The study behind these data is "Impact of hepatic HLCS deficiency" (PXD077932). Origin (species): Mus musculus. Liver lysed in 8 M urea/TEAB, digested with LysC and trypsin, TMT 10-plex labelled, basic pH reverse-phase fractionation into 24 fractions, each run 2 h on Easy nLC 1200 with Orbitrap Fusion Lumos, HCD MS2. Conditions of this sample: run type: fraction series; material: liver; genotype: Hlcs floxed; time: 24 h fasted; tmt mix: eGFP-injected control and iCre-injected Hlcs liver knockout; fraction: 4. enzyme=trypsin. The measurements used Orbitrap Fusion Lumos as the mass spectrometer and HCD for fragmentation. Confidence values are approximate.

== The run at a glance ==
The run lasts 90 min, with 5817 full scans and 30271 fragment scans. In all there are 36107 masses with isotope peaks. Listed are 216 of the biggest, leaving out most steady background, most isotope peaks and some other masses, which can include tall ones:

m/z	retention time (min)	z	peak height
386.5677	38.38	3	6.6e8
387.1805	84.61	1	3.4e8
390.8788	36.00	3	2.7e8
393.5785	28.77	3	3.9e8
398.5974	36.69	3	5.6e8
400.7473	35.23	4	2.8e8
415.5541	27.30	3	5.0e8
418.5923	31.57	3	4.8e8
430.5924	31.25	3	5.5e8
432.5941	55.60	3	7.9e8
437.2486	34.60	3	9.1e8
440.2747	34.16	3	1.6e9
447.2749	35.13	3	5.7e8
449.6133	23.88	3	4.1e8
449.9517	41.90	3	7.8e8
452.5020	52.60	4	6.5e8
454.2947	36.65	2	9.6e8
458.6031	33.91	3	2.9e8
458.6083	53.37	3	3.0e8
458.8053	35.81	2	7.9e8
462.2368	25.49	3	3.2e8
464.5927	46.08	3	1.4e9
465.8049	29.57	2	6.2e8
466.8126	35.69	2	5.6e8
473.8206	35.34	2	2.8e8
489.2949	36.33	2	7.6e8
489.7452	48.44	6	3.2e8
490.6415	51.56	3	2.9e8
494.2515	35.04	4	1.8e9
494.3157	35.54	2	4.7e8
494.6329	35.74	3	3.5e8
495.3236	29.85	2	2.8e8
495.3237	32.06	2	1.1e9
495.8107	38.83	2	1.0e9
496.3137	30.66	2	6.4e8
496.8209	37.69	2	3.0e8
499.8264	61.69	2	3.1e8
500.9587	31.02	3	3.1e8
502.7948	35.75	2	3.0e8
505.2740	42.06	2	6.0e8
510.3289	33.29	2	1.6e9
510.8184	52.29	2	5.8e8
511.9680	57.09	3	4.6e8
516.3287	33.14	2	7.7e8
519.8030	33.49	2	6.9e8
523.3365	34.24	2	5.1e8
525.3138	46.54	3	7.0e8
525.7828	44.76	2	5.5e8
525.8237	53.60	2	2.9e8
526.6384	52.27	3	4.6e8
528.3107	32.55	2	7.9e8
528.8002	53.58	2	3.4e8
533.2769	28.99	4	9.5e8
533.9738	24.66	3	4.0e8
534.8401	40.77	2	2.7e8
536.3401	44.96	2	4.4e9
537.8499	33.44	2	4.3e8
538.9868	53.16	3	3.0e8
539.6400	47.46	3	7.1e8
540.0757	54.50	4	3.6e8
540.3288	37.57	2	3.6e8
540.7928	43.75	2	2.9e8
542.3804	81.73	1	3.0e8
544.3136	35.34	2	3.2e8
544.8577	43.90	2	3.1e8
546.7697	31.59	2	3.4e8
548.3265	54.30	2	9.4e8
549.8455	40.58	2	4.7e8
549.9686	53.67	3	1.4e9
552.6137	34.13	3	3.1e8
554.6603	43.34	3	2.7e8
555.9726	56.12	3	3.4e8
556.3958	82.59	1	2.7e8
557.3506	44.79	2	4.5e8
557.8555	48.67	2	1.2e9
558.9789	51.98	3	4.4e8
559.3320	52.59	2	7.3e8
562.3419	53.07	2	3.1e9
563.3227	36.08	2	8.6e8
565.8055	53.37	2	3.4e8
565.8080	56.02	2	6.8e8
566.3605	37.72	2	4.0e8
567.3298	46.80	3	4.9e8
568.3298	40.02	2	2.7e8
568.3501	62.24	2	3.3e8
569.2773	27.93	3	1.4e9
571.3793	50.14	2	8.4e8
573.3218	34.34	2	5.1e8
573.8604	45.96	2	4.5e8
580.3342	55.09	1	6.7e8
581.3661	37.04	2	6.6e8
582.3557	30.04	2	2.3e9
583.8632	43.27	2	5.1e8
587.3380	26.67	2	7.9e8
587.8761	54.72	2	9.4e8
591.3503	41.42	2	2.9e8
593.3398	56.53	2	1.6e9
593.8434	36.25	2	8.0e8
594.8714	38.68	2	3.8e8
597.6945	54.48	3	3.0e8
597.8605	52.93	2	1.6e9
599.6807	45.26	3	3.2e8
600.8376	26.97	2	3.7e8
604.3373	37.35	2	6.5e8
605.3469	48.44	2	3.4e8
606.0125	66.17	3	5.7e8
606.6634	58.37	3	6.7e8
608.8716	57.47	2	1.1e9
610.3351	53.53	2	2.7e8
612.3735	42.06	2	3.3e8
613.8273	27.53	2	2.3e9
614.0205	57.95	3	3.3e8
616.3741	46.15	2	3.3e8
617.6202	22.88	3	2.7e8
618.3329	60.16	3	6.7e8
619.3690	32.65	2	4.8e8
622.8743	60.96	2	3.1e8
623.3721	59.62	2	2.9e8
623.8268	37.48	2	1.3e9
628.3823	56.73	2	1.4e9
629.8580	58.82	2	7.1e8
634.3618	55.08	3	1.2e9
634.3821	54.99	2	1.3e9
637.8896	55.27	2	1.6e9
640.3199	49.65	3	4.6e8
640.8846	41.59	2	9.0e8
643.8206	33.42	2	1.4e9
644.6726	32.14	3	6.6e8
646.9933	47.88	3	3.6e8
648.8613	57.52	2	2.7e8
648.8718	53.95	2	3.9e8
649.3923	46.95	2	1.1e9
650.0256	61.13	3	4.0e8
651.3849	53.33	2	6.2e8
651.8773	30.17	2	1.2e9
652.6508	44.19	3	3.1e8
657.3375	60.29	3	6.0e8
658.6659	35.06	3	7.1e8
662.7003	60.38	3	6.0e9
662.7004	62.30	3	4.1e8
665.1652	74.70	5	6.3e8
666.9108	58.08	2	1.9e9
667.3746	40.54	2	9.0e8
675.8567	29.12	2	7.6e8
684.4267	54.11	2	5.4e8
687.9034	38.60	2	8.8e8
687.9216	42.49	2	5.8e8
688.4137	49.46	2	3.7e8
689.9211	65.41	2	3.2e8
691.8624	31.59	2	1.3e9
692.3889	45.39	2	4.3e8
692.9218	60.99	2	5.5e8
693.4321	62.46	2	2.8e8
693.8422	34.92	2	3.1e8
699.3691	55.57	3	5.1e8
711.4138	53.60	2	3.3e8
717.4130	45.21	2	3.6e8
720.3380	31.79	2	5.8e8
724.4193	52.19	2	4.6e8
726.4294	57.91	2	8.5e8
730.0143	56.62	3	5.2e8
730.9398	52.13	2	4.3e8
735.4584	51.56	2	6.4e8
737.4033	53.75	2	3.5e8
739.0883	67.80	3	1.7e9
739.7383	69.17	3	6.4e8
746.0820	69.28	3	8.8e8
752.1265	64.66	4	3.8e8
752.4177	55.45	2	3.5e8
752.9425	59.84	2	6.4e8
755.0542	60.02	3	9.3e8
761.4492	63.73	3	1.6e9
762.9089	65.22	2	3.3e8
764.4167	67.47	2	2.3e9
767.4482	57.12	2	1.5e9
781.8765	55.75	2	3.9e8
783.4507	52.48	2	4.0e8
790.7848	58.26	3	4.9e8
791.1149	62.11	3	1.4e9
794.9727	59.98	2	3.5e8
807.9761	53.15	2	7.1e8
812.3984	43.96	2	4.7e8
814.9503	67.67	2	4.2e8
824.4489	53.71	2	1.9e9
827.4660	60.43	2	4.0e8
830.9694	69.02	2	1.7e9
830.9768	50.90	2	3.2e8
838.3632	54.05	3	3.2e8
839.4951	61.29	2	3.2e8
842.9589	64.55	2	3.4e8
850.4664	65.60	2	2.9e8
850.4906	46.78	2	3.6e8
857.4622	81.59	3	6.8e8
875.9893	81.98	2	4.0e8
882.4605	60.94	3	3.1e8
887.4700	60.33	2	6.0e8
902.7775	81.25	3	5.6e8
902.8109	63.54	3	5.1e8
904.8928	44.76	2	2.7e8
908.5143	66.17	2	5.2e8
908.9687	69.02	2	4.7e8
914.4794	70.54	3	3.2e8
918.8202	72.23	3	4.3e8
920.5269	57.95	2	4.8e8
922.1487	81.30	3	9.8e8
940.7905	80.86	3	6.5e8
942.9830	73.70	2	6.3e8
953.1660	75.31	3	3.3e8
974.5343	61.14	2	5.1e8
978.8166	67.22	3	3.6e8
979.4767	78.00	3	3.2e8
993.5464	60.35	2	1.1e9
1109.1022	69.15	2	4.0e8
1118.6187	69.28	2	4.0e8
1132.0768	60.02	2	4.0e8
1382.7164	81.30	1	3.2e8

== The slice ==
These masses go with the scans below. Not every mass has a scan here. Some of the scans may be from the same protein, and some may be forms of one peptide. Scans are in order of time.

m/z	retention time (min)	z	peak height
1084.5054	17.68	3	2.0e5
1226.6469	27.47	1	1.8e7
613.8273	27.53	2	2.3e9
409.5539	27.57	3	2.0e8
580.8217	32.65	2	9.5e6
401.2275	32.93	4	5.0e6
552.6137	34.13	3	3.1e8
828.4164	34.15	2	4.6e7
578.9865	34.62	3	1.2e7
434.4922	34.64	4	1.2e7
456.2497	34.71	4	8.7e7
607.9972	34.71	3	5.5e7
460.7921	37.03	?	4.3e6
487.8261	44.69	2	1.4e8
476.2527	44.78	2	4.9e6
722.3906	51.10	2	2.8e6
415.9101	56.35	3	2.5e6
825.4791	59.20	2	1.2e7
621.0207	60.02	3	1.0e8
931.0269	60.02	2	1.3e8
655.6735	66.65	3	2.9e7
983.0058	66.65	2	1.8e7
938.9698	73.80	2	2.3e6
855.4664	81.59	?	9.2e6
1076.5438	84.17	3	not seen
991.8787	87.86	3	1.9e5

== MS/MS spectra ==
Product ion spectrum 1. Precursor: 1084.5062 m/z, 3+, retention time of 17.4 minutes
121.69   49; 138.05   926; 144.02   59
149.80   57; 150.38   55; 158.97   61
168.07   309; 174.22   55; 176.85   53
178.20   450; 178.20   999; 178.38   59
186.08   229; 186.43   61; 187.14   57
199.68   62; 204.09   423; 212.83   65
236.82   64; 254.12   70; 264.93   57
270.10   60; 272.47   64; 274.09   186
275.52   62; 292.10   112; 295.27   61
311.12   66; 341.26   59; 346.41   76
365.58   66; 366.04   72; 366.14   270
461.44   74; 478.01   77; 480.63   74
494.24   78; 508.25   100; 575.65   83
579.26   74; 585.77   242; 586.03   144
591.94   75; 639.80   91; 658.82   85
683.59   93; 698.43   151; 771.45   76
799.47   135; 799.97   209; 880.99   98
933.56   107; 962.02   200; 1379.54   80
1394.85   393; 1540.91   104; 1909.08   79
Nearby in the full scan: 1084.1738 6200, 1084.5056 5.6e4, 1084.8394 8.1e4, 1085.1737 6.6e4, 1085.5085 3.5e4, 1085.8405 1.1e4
Ions assigned: nothing assigned
Call: unknown

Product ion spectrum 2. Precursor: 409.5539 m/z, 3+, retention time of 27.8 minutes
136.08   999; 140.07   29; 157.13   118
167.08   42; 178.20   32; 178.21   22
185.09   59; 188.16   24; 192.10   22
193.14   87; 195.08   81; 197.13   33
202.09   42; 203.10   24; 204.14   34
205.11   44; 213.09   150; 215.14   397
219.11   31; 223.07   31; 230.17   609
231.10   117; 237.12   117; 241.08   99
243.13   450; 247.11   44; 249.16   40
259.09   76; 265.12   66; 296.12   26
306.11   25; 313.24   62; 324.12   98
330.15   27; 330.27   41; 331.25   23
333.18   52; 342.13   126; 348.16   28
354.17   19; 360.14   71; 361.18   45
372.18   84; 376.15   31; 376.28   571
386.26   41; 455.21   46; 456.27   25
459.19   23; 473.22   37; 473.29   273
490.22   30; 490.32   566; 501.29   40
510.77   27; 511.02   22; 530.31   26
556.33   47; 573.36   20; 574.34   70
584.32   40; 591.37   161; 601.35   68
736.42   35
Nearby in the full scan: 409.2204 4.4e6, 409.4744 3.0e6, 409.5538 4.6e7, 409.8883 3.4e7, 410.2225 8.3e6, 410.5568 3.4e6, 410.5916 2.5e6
Ions assigned: 136.08 is imm Y, 203.10 is int ET-CO, 213.09 is int ET-H2O, 215.14 is a2+, 230.17 is intact tag, 231.10 is int ET, 237.12 is int TY-CO, 241.08 is int EE-H2O, 243.13 is b2+, 247.11 is int TY-H2O, 259.09 is int EE, 265.12 is int TY, 342.13 is int EET-H2O, 354.17 is b3-H2O+, 360.14 is int EET, 372.18 is b3+, 376.28 is y1+, 455.21 is b4-H2O+, 473.22 is b4+, 473.29 is y2-NH3+, 490.32 is y2+, 573.36 is y3-H2O+, 574.34 is y3-NH3+, 591.37 is y3+, 736.42 is y4-H2O+
Call: LEETYTNK[+229.1629]
Conf.: 99%

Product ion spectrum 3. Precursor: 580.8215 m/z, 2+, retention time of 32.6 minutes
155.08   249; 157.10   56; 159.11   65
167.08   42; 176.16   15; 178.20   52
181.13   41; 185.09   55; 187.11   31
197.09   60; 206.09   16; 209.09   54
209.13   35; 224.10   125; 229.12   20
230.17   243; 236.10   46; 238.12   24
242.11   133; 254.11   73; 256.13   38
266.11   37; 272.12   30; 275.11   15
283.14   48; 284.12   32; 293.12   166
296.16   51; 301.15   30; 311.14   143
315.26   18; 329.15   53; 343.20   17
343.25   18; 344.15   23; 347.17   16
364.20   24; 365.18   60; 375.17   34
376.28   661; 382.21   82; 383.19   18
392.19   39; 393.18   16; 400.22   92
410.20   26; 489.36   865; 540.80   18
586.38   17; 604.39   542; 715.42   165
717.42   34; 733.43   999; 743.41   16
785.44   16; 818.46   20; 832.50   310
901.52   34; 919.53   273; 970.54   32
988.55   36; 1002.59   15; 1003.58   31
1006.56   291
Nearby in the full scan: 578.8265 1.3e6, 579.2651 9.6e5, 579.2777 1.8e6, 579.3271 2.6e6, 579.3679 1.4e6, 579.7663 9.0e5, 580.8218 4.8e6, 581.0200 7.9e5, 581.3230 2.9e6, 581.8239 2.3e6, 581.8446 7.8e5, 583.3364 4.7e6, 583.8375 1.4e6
Ions assigned: 155.08 is b2+, 157.10 is int PS-CO, 159.11 is int SV-CO, 167.08 is int PS-H2O, 185.09 is int PS, 187.11 is int SV, 224.10 is b3-H2O+, 229.12 is int VE, 230.17 is intact tag, 242.11 is b3+, 254.11 is int PSS-H2O, 272.12 is int PSS, 301.15 is a4+, 311.14 is b4-H2O+, 329.15 is b4+, 344.15 is int VED, 376.28 is y1+, 410.20 is b5-H2O+, 489.36 is y2+, 586.38 is y3-H2O+, 604.39 is y3+, 715.42 is y4-H2O+, 733.43 is y4+, 832.50 is y5+, 901.52 is y6-H2O+, 919.53 is y6+, 988.55 is y7-H2O+, 1006.56 is y7+
Call: GPSSVEDIK[+229.1629]
Conf.: 99%

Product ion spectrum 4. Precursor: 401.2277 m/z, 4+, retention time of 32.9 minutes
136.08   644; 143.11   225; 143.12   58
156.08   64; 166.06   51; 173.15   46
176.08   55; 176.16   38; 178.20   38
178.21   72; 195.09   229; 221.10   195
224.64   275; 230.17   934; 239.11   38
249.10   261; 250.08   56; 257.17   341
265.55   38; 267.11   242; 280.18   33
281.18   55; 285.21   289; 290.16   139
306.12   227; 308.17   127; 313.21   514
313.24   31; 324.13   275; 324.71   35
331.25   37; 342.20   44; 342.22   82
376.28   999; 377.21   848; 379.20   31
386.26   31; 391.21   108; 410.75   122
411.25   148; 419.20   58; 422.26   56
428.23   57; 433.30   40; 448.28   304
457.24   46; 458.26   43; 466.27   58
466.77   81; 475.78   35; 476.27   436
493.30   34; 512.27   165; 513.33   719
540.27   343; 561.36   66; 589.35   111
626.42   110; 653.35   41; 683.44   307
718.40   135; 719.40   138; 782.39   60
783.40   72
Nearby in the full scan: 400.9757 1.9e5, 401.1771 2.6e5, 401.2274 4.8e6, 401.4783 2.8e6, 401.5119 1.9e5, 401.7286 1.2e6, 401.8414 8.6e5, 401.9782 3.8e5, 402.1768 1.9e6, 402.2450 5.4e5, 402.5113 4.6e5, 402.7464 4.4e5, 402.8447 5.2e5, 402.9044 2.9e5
Ions assigned: 136.08 is imm Y, 195.09 is int HG, 230.17 is intact tag, 239.11 is int EH-CO, 249.10 is int EH-H2O, 257.17 is y2++, 267.11 is int EH, 306.12 is int EHG-H2O, 308.17 is int HGI, 324.13 is int EHG, 342.22 is y4++, 376.28 is y1+, 377.21 is b1+, 410.75 is y5++, 466.27 is y6-H2O++, 476.27 is b2-CH4SO+, 512.27 is a2+, 513.33 is y2+, 540.27 is b2+, 589.35 is b3-CH4SO+, 626.42 is y3+, 653.35 is b3+, 683.44 is y4+, 718.40 is b4-CH4SO+, 782.39 is b4+
Call: [+229.1629]-M[+15.9949]YIEHGIHK[+229.1629]
Conf.: 99%

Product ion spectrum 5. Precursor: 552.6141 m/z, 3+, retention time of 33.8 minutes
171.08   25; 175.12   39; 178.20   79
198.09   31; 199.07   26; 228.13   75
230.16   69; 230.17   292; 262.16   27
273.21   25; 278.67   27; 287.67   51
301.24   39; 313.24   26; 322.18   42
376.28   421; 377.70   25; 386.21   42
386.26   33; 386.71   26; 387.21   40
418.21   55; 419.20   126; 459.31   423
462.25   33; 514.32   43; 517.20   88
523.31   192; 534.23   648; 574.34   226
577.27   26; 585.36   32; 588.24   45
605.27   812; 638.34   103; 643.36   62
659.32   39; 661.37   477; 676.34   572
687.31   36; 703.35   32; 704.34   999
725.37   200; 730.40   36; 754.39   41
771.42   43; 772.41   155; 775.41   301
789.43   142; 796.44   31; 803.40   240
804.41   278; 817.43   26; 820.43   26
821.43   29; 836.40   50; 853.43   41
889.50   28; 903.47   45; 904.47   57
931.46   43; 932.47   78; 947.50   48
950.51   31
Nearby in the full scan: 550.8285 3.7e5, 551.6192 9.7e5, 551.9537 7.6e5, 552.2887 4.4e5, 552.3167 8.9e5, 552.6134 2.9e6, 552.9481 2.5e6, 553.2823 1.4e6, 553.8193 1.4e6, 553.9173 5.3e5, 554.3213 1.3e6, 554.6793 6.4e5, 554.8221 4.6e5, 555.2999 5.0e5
Ions assigned: 228.13 is int VQ, 230.16 is y2-CH4SO++, 230.17 is intact tag, 262.16 is y2++, 376.28 is y1+, 418.21 is y5-H2O++, 419.20 is b3+, 459.31 is y2-CH4SO+, 517.20 is b4-NH3+, 523.31 is y2+, 534.23 is b4+, 574.34 is y3-CH4SO+, 577.27 is a5+, 588.24 is b5-NH3+, 605.27 is b5+, 638.34 is y3+, 661.37 is y4-CH4SO+, 676.34 is a6+, 687.31 is b6-NH3+, 704.34 is b6+, 725.37 is y4+, 775.41 is a7+, 789.43 is y5-CH4SO+, 803.40 is b7+, 836.40 is y5-NH3+, 853.43 is y5+, 903.47 is a8+, 931.46 is b8+
Call: RFDDAVVQSDM[+15.9949]K[+229.1629]
Conf.: 99%

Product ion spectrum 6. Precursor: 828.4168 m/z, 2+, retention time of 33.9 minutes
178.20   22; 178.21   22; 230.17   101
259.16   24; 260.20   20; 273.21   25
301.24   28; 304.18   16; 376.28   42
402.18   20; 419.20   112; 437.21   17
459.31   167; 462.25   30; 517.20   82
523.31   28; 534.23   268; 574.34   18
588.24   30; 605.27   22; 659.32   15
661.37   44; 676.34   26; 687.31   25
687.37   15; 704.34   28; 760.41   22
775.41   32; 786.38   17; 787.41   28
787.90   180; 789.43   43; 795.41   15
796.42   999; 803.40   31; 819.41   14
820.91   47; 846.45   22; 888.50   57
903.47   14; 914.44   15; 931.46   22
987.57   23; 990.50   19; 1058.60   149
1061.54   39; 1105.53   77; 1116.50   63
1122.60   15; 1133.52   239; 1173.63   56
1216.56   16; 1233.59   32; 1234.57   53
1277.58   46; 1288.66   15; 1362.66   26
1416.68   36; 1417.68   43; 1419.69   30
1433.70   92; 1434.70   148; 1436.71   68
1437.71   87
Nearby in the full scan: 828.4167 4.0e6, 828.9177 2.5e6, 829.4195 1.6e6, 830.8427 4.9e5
Same neutral mass as scan 5, in a different charge state and at about the same time. Shared peaks include that scan's b3+, b4+, b5+, b6+, b7+, b8+, y1+ and y2+.
Ions assigned: 230.17 is intact tag, 304.18 is b2+, 376.28 is y1+, 402.18 is b3-NH3+, 419.20 is b3+, 459.31 is y2-CH4SO+, 517.20 is b4-NH3+, 523.31 is y2+, 534.23 is b4+, 574.34 is y3-CH4SO+, 588.24 is b5-NH3+, 605.27 is b5+, 661.37 is y4-CH4SO+, 676.34 is a6+, 687.31 is b6-NH3+, 704.34 is b6+, 775.41 is a7+, 786.38 is b7-NH3+, 789.43 is y5-CH4SO+, 796.42 is p-CH4SO++, 803.40 is b7+, 819.41 is p-H2O++, 888.50 is y6-CH4SO+, 903.47 is a8+, 914.44 is b8-NH3+, 931.46 is b8+, 987.57 is y7-CH4SO+, 1058.60 is y8-CH4SO+, 1105.53 is a10+, 1116.50 is b10-NH3+, 1122.60 is y8+, 1133.52 is b10+, 1173.63 is y9-CH4SO+, 1216.56 is b11-CH4SO+, 1288.66 is y10-CH4SO+
Call: RFDDAVVQSDM[+15.9949]K[+229.1629]
Conf.: 99%

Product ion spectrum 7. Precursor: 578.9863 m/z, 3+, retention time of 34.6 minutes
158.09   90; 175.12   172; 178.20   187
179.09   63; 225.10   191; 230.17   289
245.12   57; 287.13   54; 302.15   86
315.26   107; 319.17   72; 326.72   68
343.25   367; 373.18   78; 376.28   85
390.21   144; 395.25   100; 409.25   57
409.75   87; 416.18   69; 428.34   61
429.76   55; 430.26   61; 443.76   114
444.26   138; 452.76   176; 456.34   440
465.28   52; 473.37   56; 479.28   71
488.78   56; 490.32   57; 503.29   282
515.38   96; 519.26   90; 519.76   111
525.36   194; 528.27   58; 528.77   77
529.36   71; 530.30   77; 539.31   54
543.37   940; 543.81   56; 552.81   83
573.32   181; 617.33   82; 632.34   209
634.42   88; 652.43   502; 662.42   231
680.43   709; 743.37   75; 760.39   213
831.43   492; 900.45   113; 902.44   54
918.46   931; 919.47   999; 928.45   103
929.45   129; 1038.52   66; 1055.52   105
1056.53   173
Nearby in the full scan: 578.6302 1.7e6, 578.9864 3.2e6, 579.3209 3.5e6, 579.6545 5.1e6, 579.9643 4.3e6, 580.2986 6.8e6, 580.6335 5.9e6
Ions assigned: 158.09 is y1-NH3+, 175.12 is y1+, 225.10 is int SH, 230.17 is intact tag, 245.12 is y2-NH3+, 287.13 is int SAQ, 302.15 is y3-NH3+, 315.26 is a1+, 319.17 is y3+, 343.25 is b1+, 373.18 is y4-NH3+, 390.21 is y4+, 409.25 is b5++, 416.18 is int SAQE, 428.34 is a2+, 443.76 is b6-H2O++, 452.76 is b6++, 456.34 is b2+, 479.28 is b7-H2O++, 503.29 is y5+, 515.38 is a3+, 519.26 is y10-H2O++, 519.76 is y10-H2O++ isotope, 525.36 is b3-H2O+, 528.27 is y10++, 528.77 is y10++ isotope, 543.37 is b3+, 632.34 is y6+, 652.43 is a4+, 662.42 is b4-H2O+, 680.43 is b4+, 743.37 is y7-NH3+, 760.39 is y7+, 831.43 is y8+, 900.45 is y9-H2O+, 918.46 is y9+, 919.47 is y9+ isotope, 1055.52 is y10+
Call: [+229.1629]-LLSHHSAQELAGSR
Conf.: 99%

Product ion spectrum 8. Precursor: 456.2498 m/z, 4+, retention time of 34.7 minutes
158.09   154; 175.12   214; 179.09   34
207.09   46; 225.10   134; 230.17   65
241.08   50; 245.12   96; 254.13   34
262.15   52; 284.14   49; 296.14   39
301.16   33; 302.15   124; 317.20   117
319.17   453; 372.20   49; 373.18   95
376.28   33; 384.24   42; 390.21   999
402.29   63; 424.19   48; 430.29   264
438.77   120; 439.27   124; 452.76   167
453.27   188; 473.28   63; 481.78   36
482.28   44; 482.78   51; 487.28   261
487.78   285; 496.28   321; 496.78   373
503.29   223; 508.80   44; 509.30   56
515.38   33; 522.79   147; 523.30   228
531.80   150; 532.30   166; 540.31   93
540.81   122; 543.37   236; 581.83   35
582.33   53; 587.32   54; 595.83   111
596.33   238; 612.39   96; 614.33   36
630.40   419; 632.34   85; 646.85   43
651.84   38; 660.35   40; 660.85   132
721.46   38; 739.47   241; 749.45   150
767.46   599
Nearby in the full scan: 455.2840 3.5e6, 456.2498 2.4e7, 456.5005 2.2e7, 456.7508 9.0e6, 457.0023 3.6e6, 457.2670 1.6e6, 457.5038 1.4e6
Compared with scan 7, the neutral mass is about 87.03 Da heavier. Shared peaks include scan 7's y1+, y3+, y4+, y5+ and y6+. Shifted by that mass, divided by the ion's charge: that scan's b1+ to 430.29 (b2+ here), b2+ to 543.37 (b3+ here), b3+ to 630.40 (b4+ here), b4+ to 767.46 (b5+ here), b5++ to 452.76 (b6++ here).
Ions assigned: 158.09 is y1-NH3+, 175.12 is y1+, 207.09 is int SH-H2O, 225.10 is int SH, 230.17 is intact tag, 245.12 is y2-NH3+, 262.15 is y2+, 296.14 is int HSA, 301.16 is y3-H2O+, 302.15 is y3-NH3+, 317.20 is b1+, 319.17 is y3+, 372.20 is y4-H2O+, 373.18 is y4-NH3+, 384.24 is b5++, 390.21 is y4+, 402.29 is a2+, 424.19 is int HSAQ, 430.29 is b2+, 452.76 is b6++, 453.27 is b6++ isotope, 487.28 is b7-H2O++, 487.78 is b7-H2O++ isotope, 496.28 is b7++, 496.78 is b7++ isotope, 503.29 is y5+, 515.38 is a3+, 522.79 is b8-H2O++, 531.80 is b8++, 532.30 is b8++ isotope, 543.37 is b3+, 595.83 is b9++, 612.39 is b4-H2O+, 614.33 is y6-H2O+, 630.40 is b4+, 632.34 is y6+, 660.35 is b10++, 739.47 is a5+, 749.45 is b5-H2O+, 767.46 is b5+
Call: [+229.1629]-SLLSHHSAQELAGSR
Conf.: 99%

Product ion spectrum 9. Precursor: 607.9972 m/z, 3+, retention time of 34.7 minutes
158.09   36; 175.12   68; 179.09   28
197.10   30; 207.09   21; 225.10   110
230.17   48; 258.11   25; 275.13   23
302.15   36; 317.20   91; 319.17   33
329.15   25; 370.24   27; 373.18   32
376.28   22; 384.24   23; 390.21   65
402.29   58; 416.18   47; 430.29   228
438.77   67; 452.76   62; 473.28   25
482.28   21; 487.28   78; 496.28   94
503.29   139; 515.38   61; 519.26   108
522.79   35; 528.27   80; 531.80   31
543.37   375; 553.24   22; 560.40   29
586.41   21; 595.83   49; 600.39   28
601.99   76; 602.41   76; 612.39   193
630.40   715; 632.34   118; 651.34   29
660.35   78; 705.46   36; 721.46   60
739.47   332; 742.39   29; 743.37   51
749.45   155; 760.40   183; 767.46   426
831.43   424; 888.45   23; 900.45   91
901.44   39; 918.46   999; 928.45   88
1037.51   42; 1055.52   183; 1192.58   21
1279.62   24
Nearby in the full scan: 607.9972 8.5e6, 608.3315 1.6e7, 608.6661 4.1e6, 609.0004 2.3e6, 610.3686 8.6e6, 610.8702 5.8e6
Same neutral mass as scan 8, in a different charge state and at about the same time. Recurring here: that scan's b8++, b9++, b10++, y1+, y3+, y4+, y5+ and y6+.
Ions assigned: 158.09 is y1-NH3+, 175.12 is y1+, 197.10 is int SH-CO, 207.09 is int SH-H2O, 225.10 is int SH, 230.17 is intact tag, 258.11 is int QE, 275.13 is int HH, 302.15 is y3-NH3+, 317.20 is b1+, 319.17 is y3+, 329.15 is int AQE, 373.18 is y4-NH3+, 384.24 is b5++, 390.21 is y4+, 402.29 is a2+, 416.18 is int SAQE, 430.29 is b2+, 452.76 is b6++, 487.28 is b7-H2O++, 496.28 is b7++, 503.29 is y5+, 515.38 is a3+, 519.26 is y10-H2O++, 522.79 is b8-H2O++, 528.27 is y10++, 531.80 is b8++, 543.37 is b3+, 595.83 is b9++, 601.99 is p-H2O+++, 602.41 is a4+, 612.39 is b4-H2O+, 630.40 is b4+, 632.34 is y6+, 651.34 is b10-H2O++, 660.35 is b10++, 739.47 is a5+, 742.39 is y7-H2O+, 743.37 is y7-NH3+, 749.45 is b5-H2O+, 760.40 is y7+, 767.46 is b5+, 831.43 is y8+, 900.45 is y9-H2O+, 901.44 is y9-NH3+, 918.46 is y9+, 1037.51 is y10-H2O+, 1055.52 is y10+, 1192.58 is y11+, 1279.62 is y12+
Call: [+229.1629]-SLLSHHSAQELAGSR
Conf.: 99%

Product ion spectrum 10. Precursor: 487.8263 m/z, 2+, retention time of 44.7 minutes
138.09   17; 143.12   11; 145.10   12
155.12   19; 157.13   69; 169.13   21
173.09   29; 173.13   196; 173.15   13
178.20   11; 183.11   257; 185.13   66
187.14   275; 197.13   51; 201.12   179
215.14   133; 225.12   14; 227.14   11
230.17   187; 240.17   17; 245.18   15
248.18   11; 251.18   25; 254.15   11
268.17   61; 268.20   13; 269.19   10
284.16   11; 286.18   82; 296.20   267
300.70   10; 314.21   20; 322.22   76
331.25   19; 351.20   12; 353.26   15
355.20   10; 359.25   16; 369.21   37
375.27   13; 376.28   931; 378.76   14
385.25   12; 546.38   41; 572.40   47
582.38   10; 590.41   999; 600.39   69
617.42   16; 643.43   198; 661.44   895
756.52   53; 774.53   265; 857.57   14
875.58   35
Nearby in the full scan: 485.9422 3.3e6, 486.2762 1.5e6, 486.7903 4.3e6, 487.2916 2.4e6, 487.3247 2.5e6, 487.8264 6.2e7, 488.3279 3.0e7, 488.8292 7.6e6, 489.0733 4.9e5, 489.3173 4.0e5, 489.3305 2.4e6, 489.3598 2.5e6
Ions assigned: 145.10 is int AT-CO, 157.13 is int LA-CO, 173.09 is int AT, 173.13 is a2+, 183.11 is b2-H2O+, 185.13 is int LA, 187.14 is int TL-CO, 197.13 is int TL-H2O, 201.12 is b2+, 215.14 is int TL, 230.17 is intact tag, 268.17 is int TLA-H2O, 286.18 is int TLA, 296.20 is b3-H2O+, 314.21 is b3+, 322.22 is y4-H2O++, 359.25 is y1-NH3+, 376.28 is y1+, 378.76 is y5-H2O++, 385.25 is b4+, 572.40 is y3-H2O+, 590.41 is y3+, 643.43 is y4-H2O+, 661.44 is y4+, 756.52 is y5-H2O+, 774.53 is y5+, 857.57 is y6-H2O+, 875.58 is y6+
Call: VTLATLK[+229.1629]
Conf.: 98%

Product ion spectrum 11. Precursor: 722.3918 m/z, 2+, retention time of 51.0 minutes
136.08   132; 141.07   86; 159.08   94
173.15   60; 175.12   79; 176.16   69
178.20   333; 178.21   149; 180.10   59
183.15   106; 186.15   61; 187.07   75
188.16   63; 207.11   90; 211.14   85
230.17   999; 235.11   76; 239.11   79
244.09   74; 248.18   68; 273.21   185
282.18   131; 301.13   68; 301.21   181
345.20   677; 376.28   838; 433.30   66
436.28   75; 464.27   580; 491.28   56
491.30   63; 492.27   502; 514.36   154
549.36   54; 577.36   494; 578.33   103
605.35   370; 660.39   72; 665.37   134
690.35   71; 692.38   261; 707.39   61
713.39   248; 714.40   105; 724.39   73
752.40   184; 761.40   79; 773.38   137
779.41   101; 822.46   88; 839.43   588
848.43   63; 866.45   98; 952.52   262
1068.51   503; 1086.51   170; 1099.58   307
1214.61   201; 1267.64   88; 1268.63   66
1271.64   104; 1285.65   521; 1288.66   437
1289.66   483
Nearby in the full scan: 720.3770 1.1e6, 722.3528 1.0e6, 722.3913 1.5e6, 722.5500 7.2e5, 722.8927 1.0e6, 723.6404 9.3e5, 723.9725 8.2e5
Ions assigned: 230.17 is intact tag, 345.20 is b1+, 376.28 is y1+, 464.27 is a2+, 491.30 is y2+, 492.27 is b2+, 577.36 is a3+, 578.33 is y3+, 605.35 is b3+, 665.37 is y4+, 692.38 is b4+, 713.39 is p-H2O++, 752.40 is y5+, 761.40 is b5-H2O+, 779.41 is b5+, 839.43 is y6+, 848.43 is b6-H2O+, 866.45 is b6+, 952.52 is y7+, 1068.51 is b8+, 1099.58 is y8+
Call: [+229.1629]-DFLSSSSDK[+229.1629]
Conf.: 99%

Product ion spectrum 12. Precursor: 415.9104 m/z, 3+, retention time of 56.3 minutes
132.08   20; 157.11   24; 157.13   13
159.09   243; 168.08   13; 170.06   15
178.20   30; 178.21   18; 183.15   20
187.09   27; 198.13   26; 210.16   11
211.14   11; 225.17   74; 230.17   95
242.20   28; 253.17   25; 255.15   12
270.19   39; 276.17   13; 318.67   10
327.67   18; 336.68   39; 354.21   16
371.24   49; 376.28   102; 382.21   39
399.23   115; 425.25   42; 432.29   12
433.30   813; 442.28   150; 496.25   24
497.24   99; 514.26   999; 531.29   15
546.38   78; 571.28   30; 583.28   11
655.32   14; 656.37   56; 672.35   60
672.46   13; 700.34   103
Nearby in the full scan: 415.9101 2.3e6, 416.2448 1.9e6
Ions assigned: 159.09 is imm W, 230.17 is intact tag, 242.20 is a2+, 253.17 is b2-NH3+, 270.19 is b2+, 371.24 is a3+, 376.28 is y1+, 382.21 is b3-NH3+, 399.23 is b3+, 433.30 is y2+, 496.25 is b4-H2O+, 497.24 is b4-NH3+, 514.26 is b4+, 546.38 is y3+, 672.35 is a5+, 700.34 is b5+
Call: RLEDWLGK[+229.1629]
Conf.: 99%

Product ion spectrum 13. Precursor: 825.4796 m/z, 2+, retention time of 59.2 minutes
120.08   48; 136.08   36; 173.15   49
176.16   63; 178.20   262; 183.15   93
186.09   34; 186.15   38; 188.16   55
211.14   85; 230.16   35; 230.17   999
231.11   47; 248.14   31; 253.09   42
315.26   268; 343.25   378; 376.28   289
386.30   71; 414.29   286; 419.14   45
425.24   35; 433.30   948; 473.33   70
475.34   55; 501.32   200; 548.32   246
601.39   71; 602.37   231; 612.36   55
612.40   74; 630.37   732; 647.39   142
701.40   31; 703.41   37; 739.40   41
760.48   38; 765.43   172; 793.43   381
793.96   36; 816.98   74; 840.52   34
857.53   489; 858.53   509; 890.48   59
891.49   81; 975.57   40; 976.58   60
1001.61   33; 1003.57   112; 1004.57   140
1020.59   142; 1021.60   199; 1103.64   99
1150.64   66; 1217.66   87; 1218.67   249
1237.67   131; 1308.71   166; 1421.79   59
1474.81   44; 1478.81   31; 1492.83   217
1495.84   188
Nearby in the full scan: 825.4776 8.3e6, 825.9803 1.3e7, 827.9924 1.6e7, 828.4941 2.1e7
Ions assigned: 136.08 is imm Y, 183.15 is int PL-CO, 211.14 is int PL, 230.17 is intact tag, 315.26 is a1+, 343.25 is b1+, 376.28 is y1+, 386.30 is a2+, 414.29 is b2+, 425.24 is int PLVD, 433.30 is y2+, 473.33 is a3+, 501.32 is b3+, 548.32 is y3+, 602.37 is a4+, 612.36 is b4-H2O+, 630.37 is b4+, 647.39 is y4+, 760.48 is y5+, 765.43 is a5+, 793.43 is b5+, 857.53 is y6+, 858.53 is y6+ isotope, 890.48 is b6+, 975.57 is a7+, 1003.57 is b7+, 1004.57 is b7+ isotope, 1020.59 is y7+, 1217.66 is b9+, 1218.67 is y9-H2O+
Call: [+229.1629]-LASEYPLVDGK[+229.1629]
Conf.: 99%

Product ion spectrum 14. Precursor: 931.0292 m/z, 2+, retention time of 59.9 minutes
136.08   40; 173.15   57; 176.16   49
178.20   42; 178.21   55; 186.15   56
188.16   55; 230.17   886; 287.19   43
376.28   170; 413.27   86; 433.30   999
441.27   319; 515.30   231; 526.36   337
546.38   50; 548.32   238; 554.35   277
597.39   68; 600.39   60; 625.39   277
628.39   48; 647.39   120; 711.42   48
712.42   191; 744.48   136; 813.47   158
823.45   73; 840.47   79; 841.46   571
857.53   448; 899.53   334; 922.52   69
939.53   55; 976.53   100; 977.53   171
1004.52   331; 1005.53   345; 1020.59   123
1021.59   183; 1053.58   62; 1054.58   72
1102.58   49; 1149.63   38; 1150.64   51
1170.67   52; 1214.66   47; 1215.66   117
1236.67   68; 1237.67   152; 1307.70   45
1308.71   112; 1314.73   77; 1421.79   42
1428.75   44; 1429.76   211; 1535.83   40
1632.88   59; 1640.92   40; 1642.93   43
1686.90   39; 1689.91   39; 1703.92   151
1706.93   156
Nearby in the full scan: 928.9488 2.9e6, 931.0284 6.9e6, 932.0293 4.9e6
Compared with scan 13, the neutral mass is about 211.10 Da heavier. The peaks in common include that scan's y1+, y2+, y3+, y4+, y6+ and y7+. Moved by the same mass: that scan's b1+ to 554.35 (b3+ here), b2+ to 625.39 (b4+ here), b3+ to 712.42 (b5+ here), b4+ to 841.46 (b6+ here), b5+ to 1004.52 (b7+ here).
Ions assigned: 136.08 is imm Y, 230.17 is intact tag, 376.28 is y1+, 413.27 is a2+, 433.30 is y2+, 441.27 is b2+, 526.36 is a3+, 548.32 is y3+, 554.35 is b3+, 597.39 is a4+, 625.39 is b4+, 647.39 is y4+, 712.42 is b5+, 813.47 is a6+, 823.45 is b6-H2O+, 841.46 is b6+, 857.53 is y6+, 922.52 is p-NH3++, 976.53 is a7+, 1004.52 is b7+, 1005.53 is b7+ isotope, 1020.59 is y7+, 1149.63 is y8+, 1150.64 is y8+ isotope, 1214.66 is b9+, 1236.67 is y9+, 1307.70 is y10+, 1428.75 is b11+
Call: [+229.1629]-PNLASEYPLVDGK[+229.1629]
Conf.: 99%

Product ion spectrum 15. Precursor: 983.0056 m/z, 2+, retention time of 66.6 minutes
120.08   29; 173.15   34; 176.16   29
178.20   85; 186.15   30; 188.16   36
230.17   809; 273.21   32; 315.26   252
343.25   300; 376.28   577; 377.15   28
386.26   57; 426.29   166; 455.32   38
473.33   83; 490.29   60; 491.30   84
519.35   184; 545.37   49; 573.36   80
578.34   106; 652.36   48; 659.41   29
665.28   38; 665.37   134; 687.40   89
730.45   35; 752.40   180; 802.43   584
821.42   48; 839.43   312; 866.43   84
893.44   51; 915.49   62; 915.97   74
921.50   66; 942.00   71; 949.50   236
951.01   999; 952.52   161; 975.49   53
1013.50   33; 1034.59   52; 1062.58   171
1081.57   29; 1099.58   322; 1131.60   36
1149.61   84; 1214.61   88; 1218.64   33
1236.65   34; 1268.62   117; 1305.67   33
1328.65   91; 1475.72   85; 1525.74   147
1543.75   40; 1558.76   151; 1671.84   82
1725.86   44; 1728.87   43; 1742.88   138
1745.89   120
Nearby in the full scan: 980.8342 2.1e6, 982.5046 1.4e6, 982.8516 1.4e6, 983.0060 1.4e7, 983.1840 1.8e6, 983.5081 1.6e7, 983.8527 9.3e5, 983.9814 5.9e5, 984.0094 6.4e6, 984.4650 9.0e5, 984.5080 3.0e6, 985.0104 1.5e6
Against scan 11, the neutral mass is about 521.23 Da heavier. Recurring here: that scan's y1+, y2+, y3+, y4+, y5+, y6+, y7+ and y8+. Shifted by that mass: scan 11's b1+ to 866.43 (b5+ here), b2+ to 1013.50 (b6+ here).
Ions assigned: 120.08 is imm F, 230.17 is intact tag, 315.26 is a1+, 343.25 is b1+, 376.28 is y1+, 377.15 is int FND, 426.29 is b2-CH4SO+, 490.29 is b2+, 491.30 is y2+, 573.36 is b3-CH4SO+, 578.34 is y3+, 665.37 is y4+, 687.40 is b4-CH4SO+, 752.40 is y5+, 802.43 is b5-CH4SO+, 821.42 is y6-H2O+, 839.43 is y6+, 866.43 is b5+, 949.50 is b6-CH4SO+, 951.01 is p-CH4SO++, 952.52 is y7+, 1013.50 is b6+, 1062.58 is b7-CH4SO+, 1081.57 is y8-H2O+, 1099.58 is y8+, 1149.61 is b8-CH4SO+, 1214.61 is y9+, 1236.65 is b9-CH4SO+, 1328.65 is y10+, 1475.72 is y11+, 1525.74 is b12-CH4SO+, 1558.76 is y12-CH4SO+
Call: [+229.1629]-LM[+15.9949]FNDFLSSSSDK[+229.1629]
Conf.: 99%

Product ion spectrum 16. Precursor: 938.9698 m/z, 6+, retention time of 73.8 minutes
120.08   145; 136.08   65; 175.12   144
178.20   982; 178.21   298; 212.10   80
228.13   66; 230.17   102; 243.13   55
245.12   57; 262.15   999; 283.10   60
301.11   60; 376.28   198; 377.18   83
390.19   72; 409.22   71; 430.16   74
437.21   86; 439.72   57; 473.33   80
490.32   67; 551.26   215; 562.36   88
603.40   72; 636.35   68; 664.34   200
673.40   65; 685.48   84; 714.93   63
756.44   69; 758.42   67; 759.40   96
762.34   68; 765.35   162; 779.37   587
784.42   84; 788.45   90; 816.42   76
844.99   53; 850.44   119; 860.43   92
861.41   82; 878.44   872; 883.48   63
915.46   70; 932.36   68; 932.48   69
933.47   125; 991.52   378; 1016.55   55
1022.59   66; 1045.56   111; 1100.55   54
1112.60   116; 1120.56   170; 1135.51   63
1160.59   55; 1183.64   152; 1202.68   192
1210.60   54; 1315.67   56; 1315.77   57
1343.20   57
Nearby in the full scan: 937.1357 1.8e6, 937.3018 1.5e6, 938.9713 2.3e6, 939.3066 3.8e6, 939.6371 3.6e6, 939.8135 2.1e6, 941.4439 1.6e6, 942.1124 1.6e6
Ions assigned: nothing assigned
Call: unidentified

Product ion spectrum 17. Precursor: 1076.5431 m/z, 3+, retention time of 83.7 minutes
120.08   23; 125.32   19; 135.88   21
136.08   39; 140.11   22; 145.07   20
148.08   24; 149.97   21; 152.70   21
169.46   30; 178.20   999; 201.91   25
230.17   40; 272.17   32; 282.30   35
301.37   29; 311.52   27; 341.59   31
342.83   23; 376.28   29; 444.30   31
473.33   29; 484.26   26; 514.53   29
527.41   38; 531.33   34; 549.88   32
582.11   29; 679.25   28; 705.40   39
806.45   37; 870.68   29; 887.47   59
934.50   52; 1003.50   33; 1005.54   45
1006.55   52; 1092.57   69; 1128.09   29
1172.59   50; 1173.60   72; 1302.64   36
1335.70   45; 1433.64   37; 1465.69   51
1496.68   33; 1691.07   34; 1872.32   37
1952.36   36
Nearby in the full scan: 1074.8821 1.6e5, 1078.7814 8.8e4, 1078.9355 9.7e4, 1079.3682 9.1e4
Ions assigned: 120.08 is imm F, 136.08 is imm Y, 230.17 is intact tag, 444.30 is b2+, 531.33 is b3+, 705.40 is b5+, 806.45 is b6+, 887.47 is y7+, 934.50 is b7+, 1005.54 is b8+, 1006.55 is b8+ isotope, 1092.57 is b9+, 1172.59 is y10+, 1173.60 is y10+ isotope
Call: [+229.1629]-TLSSSTQASIEIDSLYEGIDFYTSITR isolated at M+1
Conf.: 25%

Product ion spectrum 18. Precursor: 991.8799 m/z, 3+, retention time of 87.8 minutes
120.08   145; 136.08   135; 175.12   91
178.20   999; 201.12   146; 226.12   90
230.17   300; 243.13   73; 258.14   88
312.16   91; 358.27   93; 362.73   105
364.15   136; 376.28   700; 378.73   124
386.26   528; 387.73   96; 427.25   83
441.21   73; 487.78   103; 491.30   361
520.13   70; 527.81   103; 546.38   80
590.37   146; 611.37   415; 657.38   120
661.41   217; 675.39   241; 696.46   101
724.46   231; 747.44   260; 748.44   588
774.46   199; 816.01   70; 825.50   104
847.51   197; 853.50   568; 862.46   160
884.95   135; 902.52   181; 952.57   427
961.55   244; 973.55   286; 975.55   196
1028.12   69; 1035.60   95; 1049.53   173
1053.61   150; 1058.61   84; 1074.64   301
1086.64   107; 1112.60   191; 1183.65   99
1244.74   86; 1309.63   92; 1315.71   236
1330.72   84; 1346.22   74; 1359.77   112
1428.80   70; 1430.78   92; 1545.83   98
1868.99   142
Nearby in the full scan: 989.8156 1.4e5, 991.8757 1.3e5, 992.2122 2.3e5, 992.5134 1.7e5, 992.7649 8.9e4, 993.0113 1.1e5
Ions assigned: 120.08 is imm F, 201.12 is int VT, 226.12 is int PQ, 230.17 is intact tag, 243.13 is int IE, 258.14 is int VSA, 358.27 is a2+, 364.15 is int TFD, 376.28 is y1+, 386.26 is b2+, 491.30 is y2+, 590.37 is y3+, 611.37 is b4+, 661.41 is y4+, 696.46 is a5+, 724.46 is b5+, 748.44 is y5+, 825.50 is a6+, 847.51 is y6+, 853.50 is b6+, 952.57 is b7+, 961.55 is y7+, 1035.60 is b8-H2O+, 1053.61 is b8+, 1074.64 is y8+, 1183.65 is b9-NH3+, 1244.74 is y10+, 1315.71 is b10+, 1359.77 is y11+, 1428.80 is b11+, 1545.83 is y13+
Call: [+229.1629]-GVPQIEVTFDIDAN[+0.9840]GILNVSAVDK[+229.1629]
Conf.: 98%

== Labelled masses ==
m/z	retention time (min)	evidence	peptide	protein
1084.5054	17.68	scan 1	unknown	-
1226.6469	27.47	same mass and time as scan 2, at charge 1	LEETYTNK[+229.1629]	Hmgcs2
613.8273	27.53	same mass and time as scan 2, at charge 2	LEETYTNK[+229.1629]	Hmgcs2
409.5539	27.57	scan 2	LEETYTNK[+229.1629]	Hmgcs2
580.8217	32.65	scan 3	GPSSVEDIK[+229.1629]	Npm1
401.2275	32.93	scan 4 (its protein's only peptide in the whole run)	[+229.1629]-M[+15.9949]YIEHGIHK[+229.1629]	Il1rap (rests on one peptide)
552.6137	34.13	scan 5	RFDDAVVQSDM[+15.9949]K[+229.1629]	Hspa8
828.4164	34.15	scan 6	RFDDAVVQSDM[+15.9949]K[+229.1629]	Hspa8
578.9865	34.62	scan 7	[+229.1629]-LLSHHSAQELAGSR	Hmgcs2
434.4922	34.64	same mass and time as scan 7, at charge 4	[+229.1629]-LLSHHSAQELAGSR	Hmgcs2
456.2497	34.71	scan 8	[+229.1629]-SLLSHHSAQELAGSR	Hmgcs2
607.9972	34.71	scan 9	[+229.1629]-SLLSHHSAQELAGSR	Hmgcs2
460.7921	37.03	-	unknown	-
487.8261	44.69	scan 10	VTLATLK[+229.1629]	Npm1
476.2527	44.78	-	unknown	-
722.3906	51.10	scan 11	[+229.1629]-DFLSSSSDK[+229.1629]	Hmgcs2
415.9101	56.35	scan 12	RLEDWLGK[+229.1629]	Mars1
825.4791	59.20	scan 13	[+229.1629]-LASEYPLVDGK[+229.1629]	Hmgcs2
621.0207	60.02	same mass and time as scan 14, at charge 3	[+229.1629]-PNLASEYPLVDGK[+229.1629]	Hmgcs2
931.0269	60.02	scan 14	[+229.1629]-PNLASEYPLVDGK[+229.1629]	Hmgcs2
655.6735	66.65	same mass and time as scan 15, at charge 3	[+229.1629]-LM[+15.9949]FNDFLSSSSDK[+229.1629]	Hmgcs2
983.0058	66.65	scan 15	[+229.1629]-LM[+15.9949]FNDFLSSSSDK[+229.1629]	Hmgcs2
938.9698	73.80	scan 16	unknown	-
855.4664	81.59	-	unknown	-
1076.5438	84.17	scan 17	[+229.1629]-TLSSSTQASIEIDSLYEGIDFYTSITR isolated at M+1 (only a guess)	Hspa8, if the peptide is right
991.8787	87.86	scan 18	[+229.1629]-GVPQIEVTFDIDAN[+0.9840]GILNVSAVDK[+229.1629]	Hspa8

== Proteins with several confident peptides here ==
- Scans 2, 7, 8, 9, 11, 13, 14 and 15: 7 peptides of Hydroxymethylglutaryl-CoA synthase, mitochondrial (Hmgcs2, P54869). These scans cover residues 244-256, 315-327, 343-350 and 392-406 of its 508 residues.
- Scans 3 and 10: 2 peptides of Nucleophosmin (Npm1, Q61937). These scans cover residues 74-80 and 238-246 of its 292 residues.
- Scans 5, 6 and 18: 2 peptides of Heat shock cognate 71 kDa protein (Hspa8, P63017). These scans cover residues 77-88 and 470-493 of its 646 residues. Scan 17 may belong here too.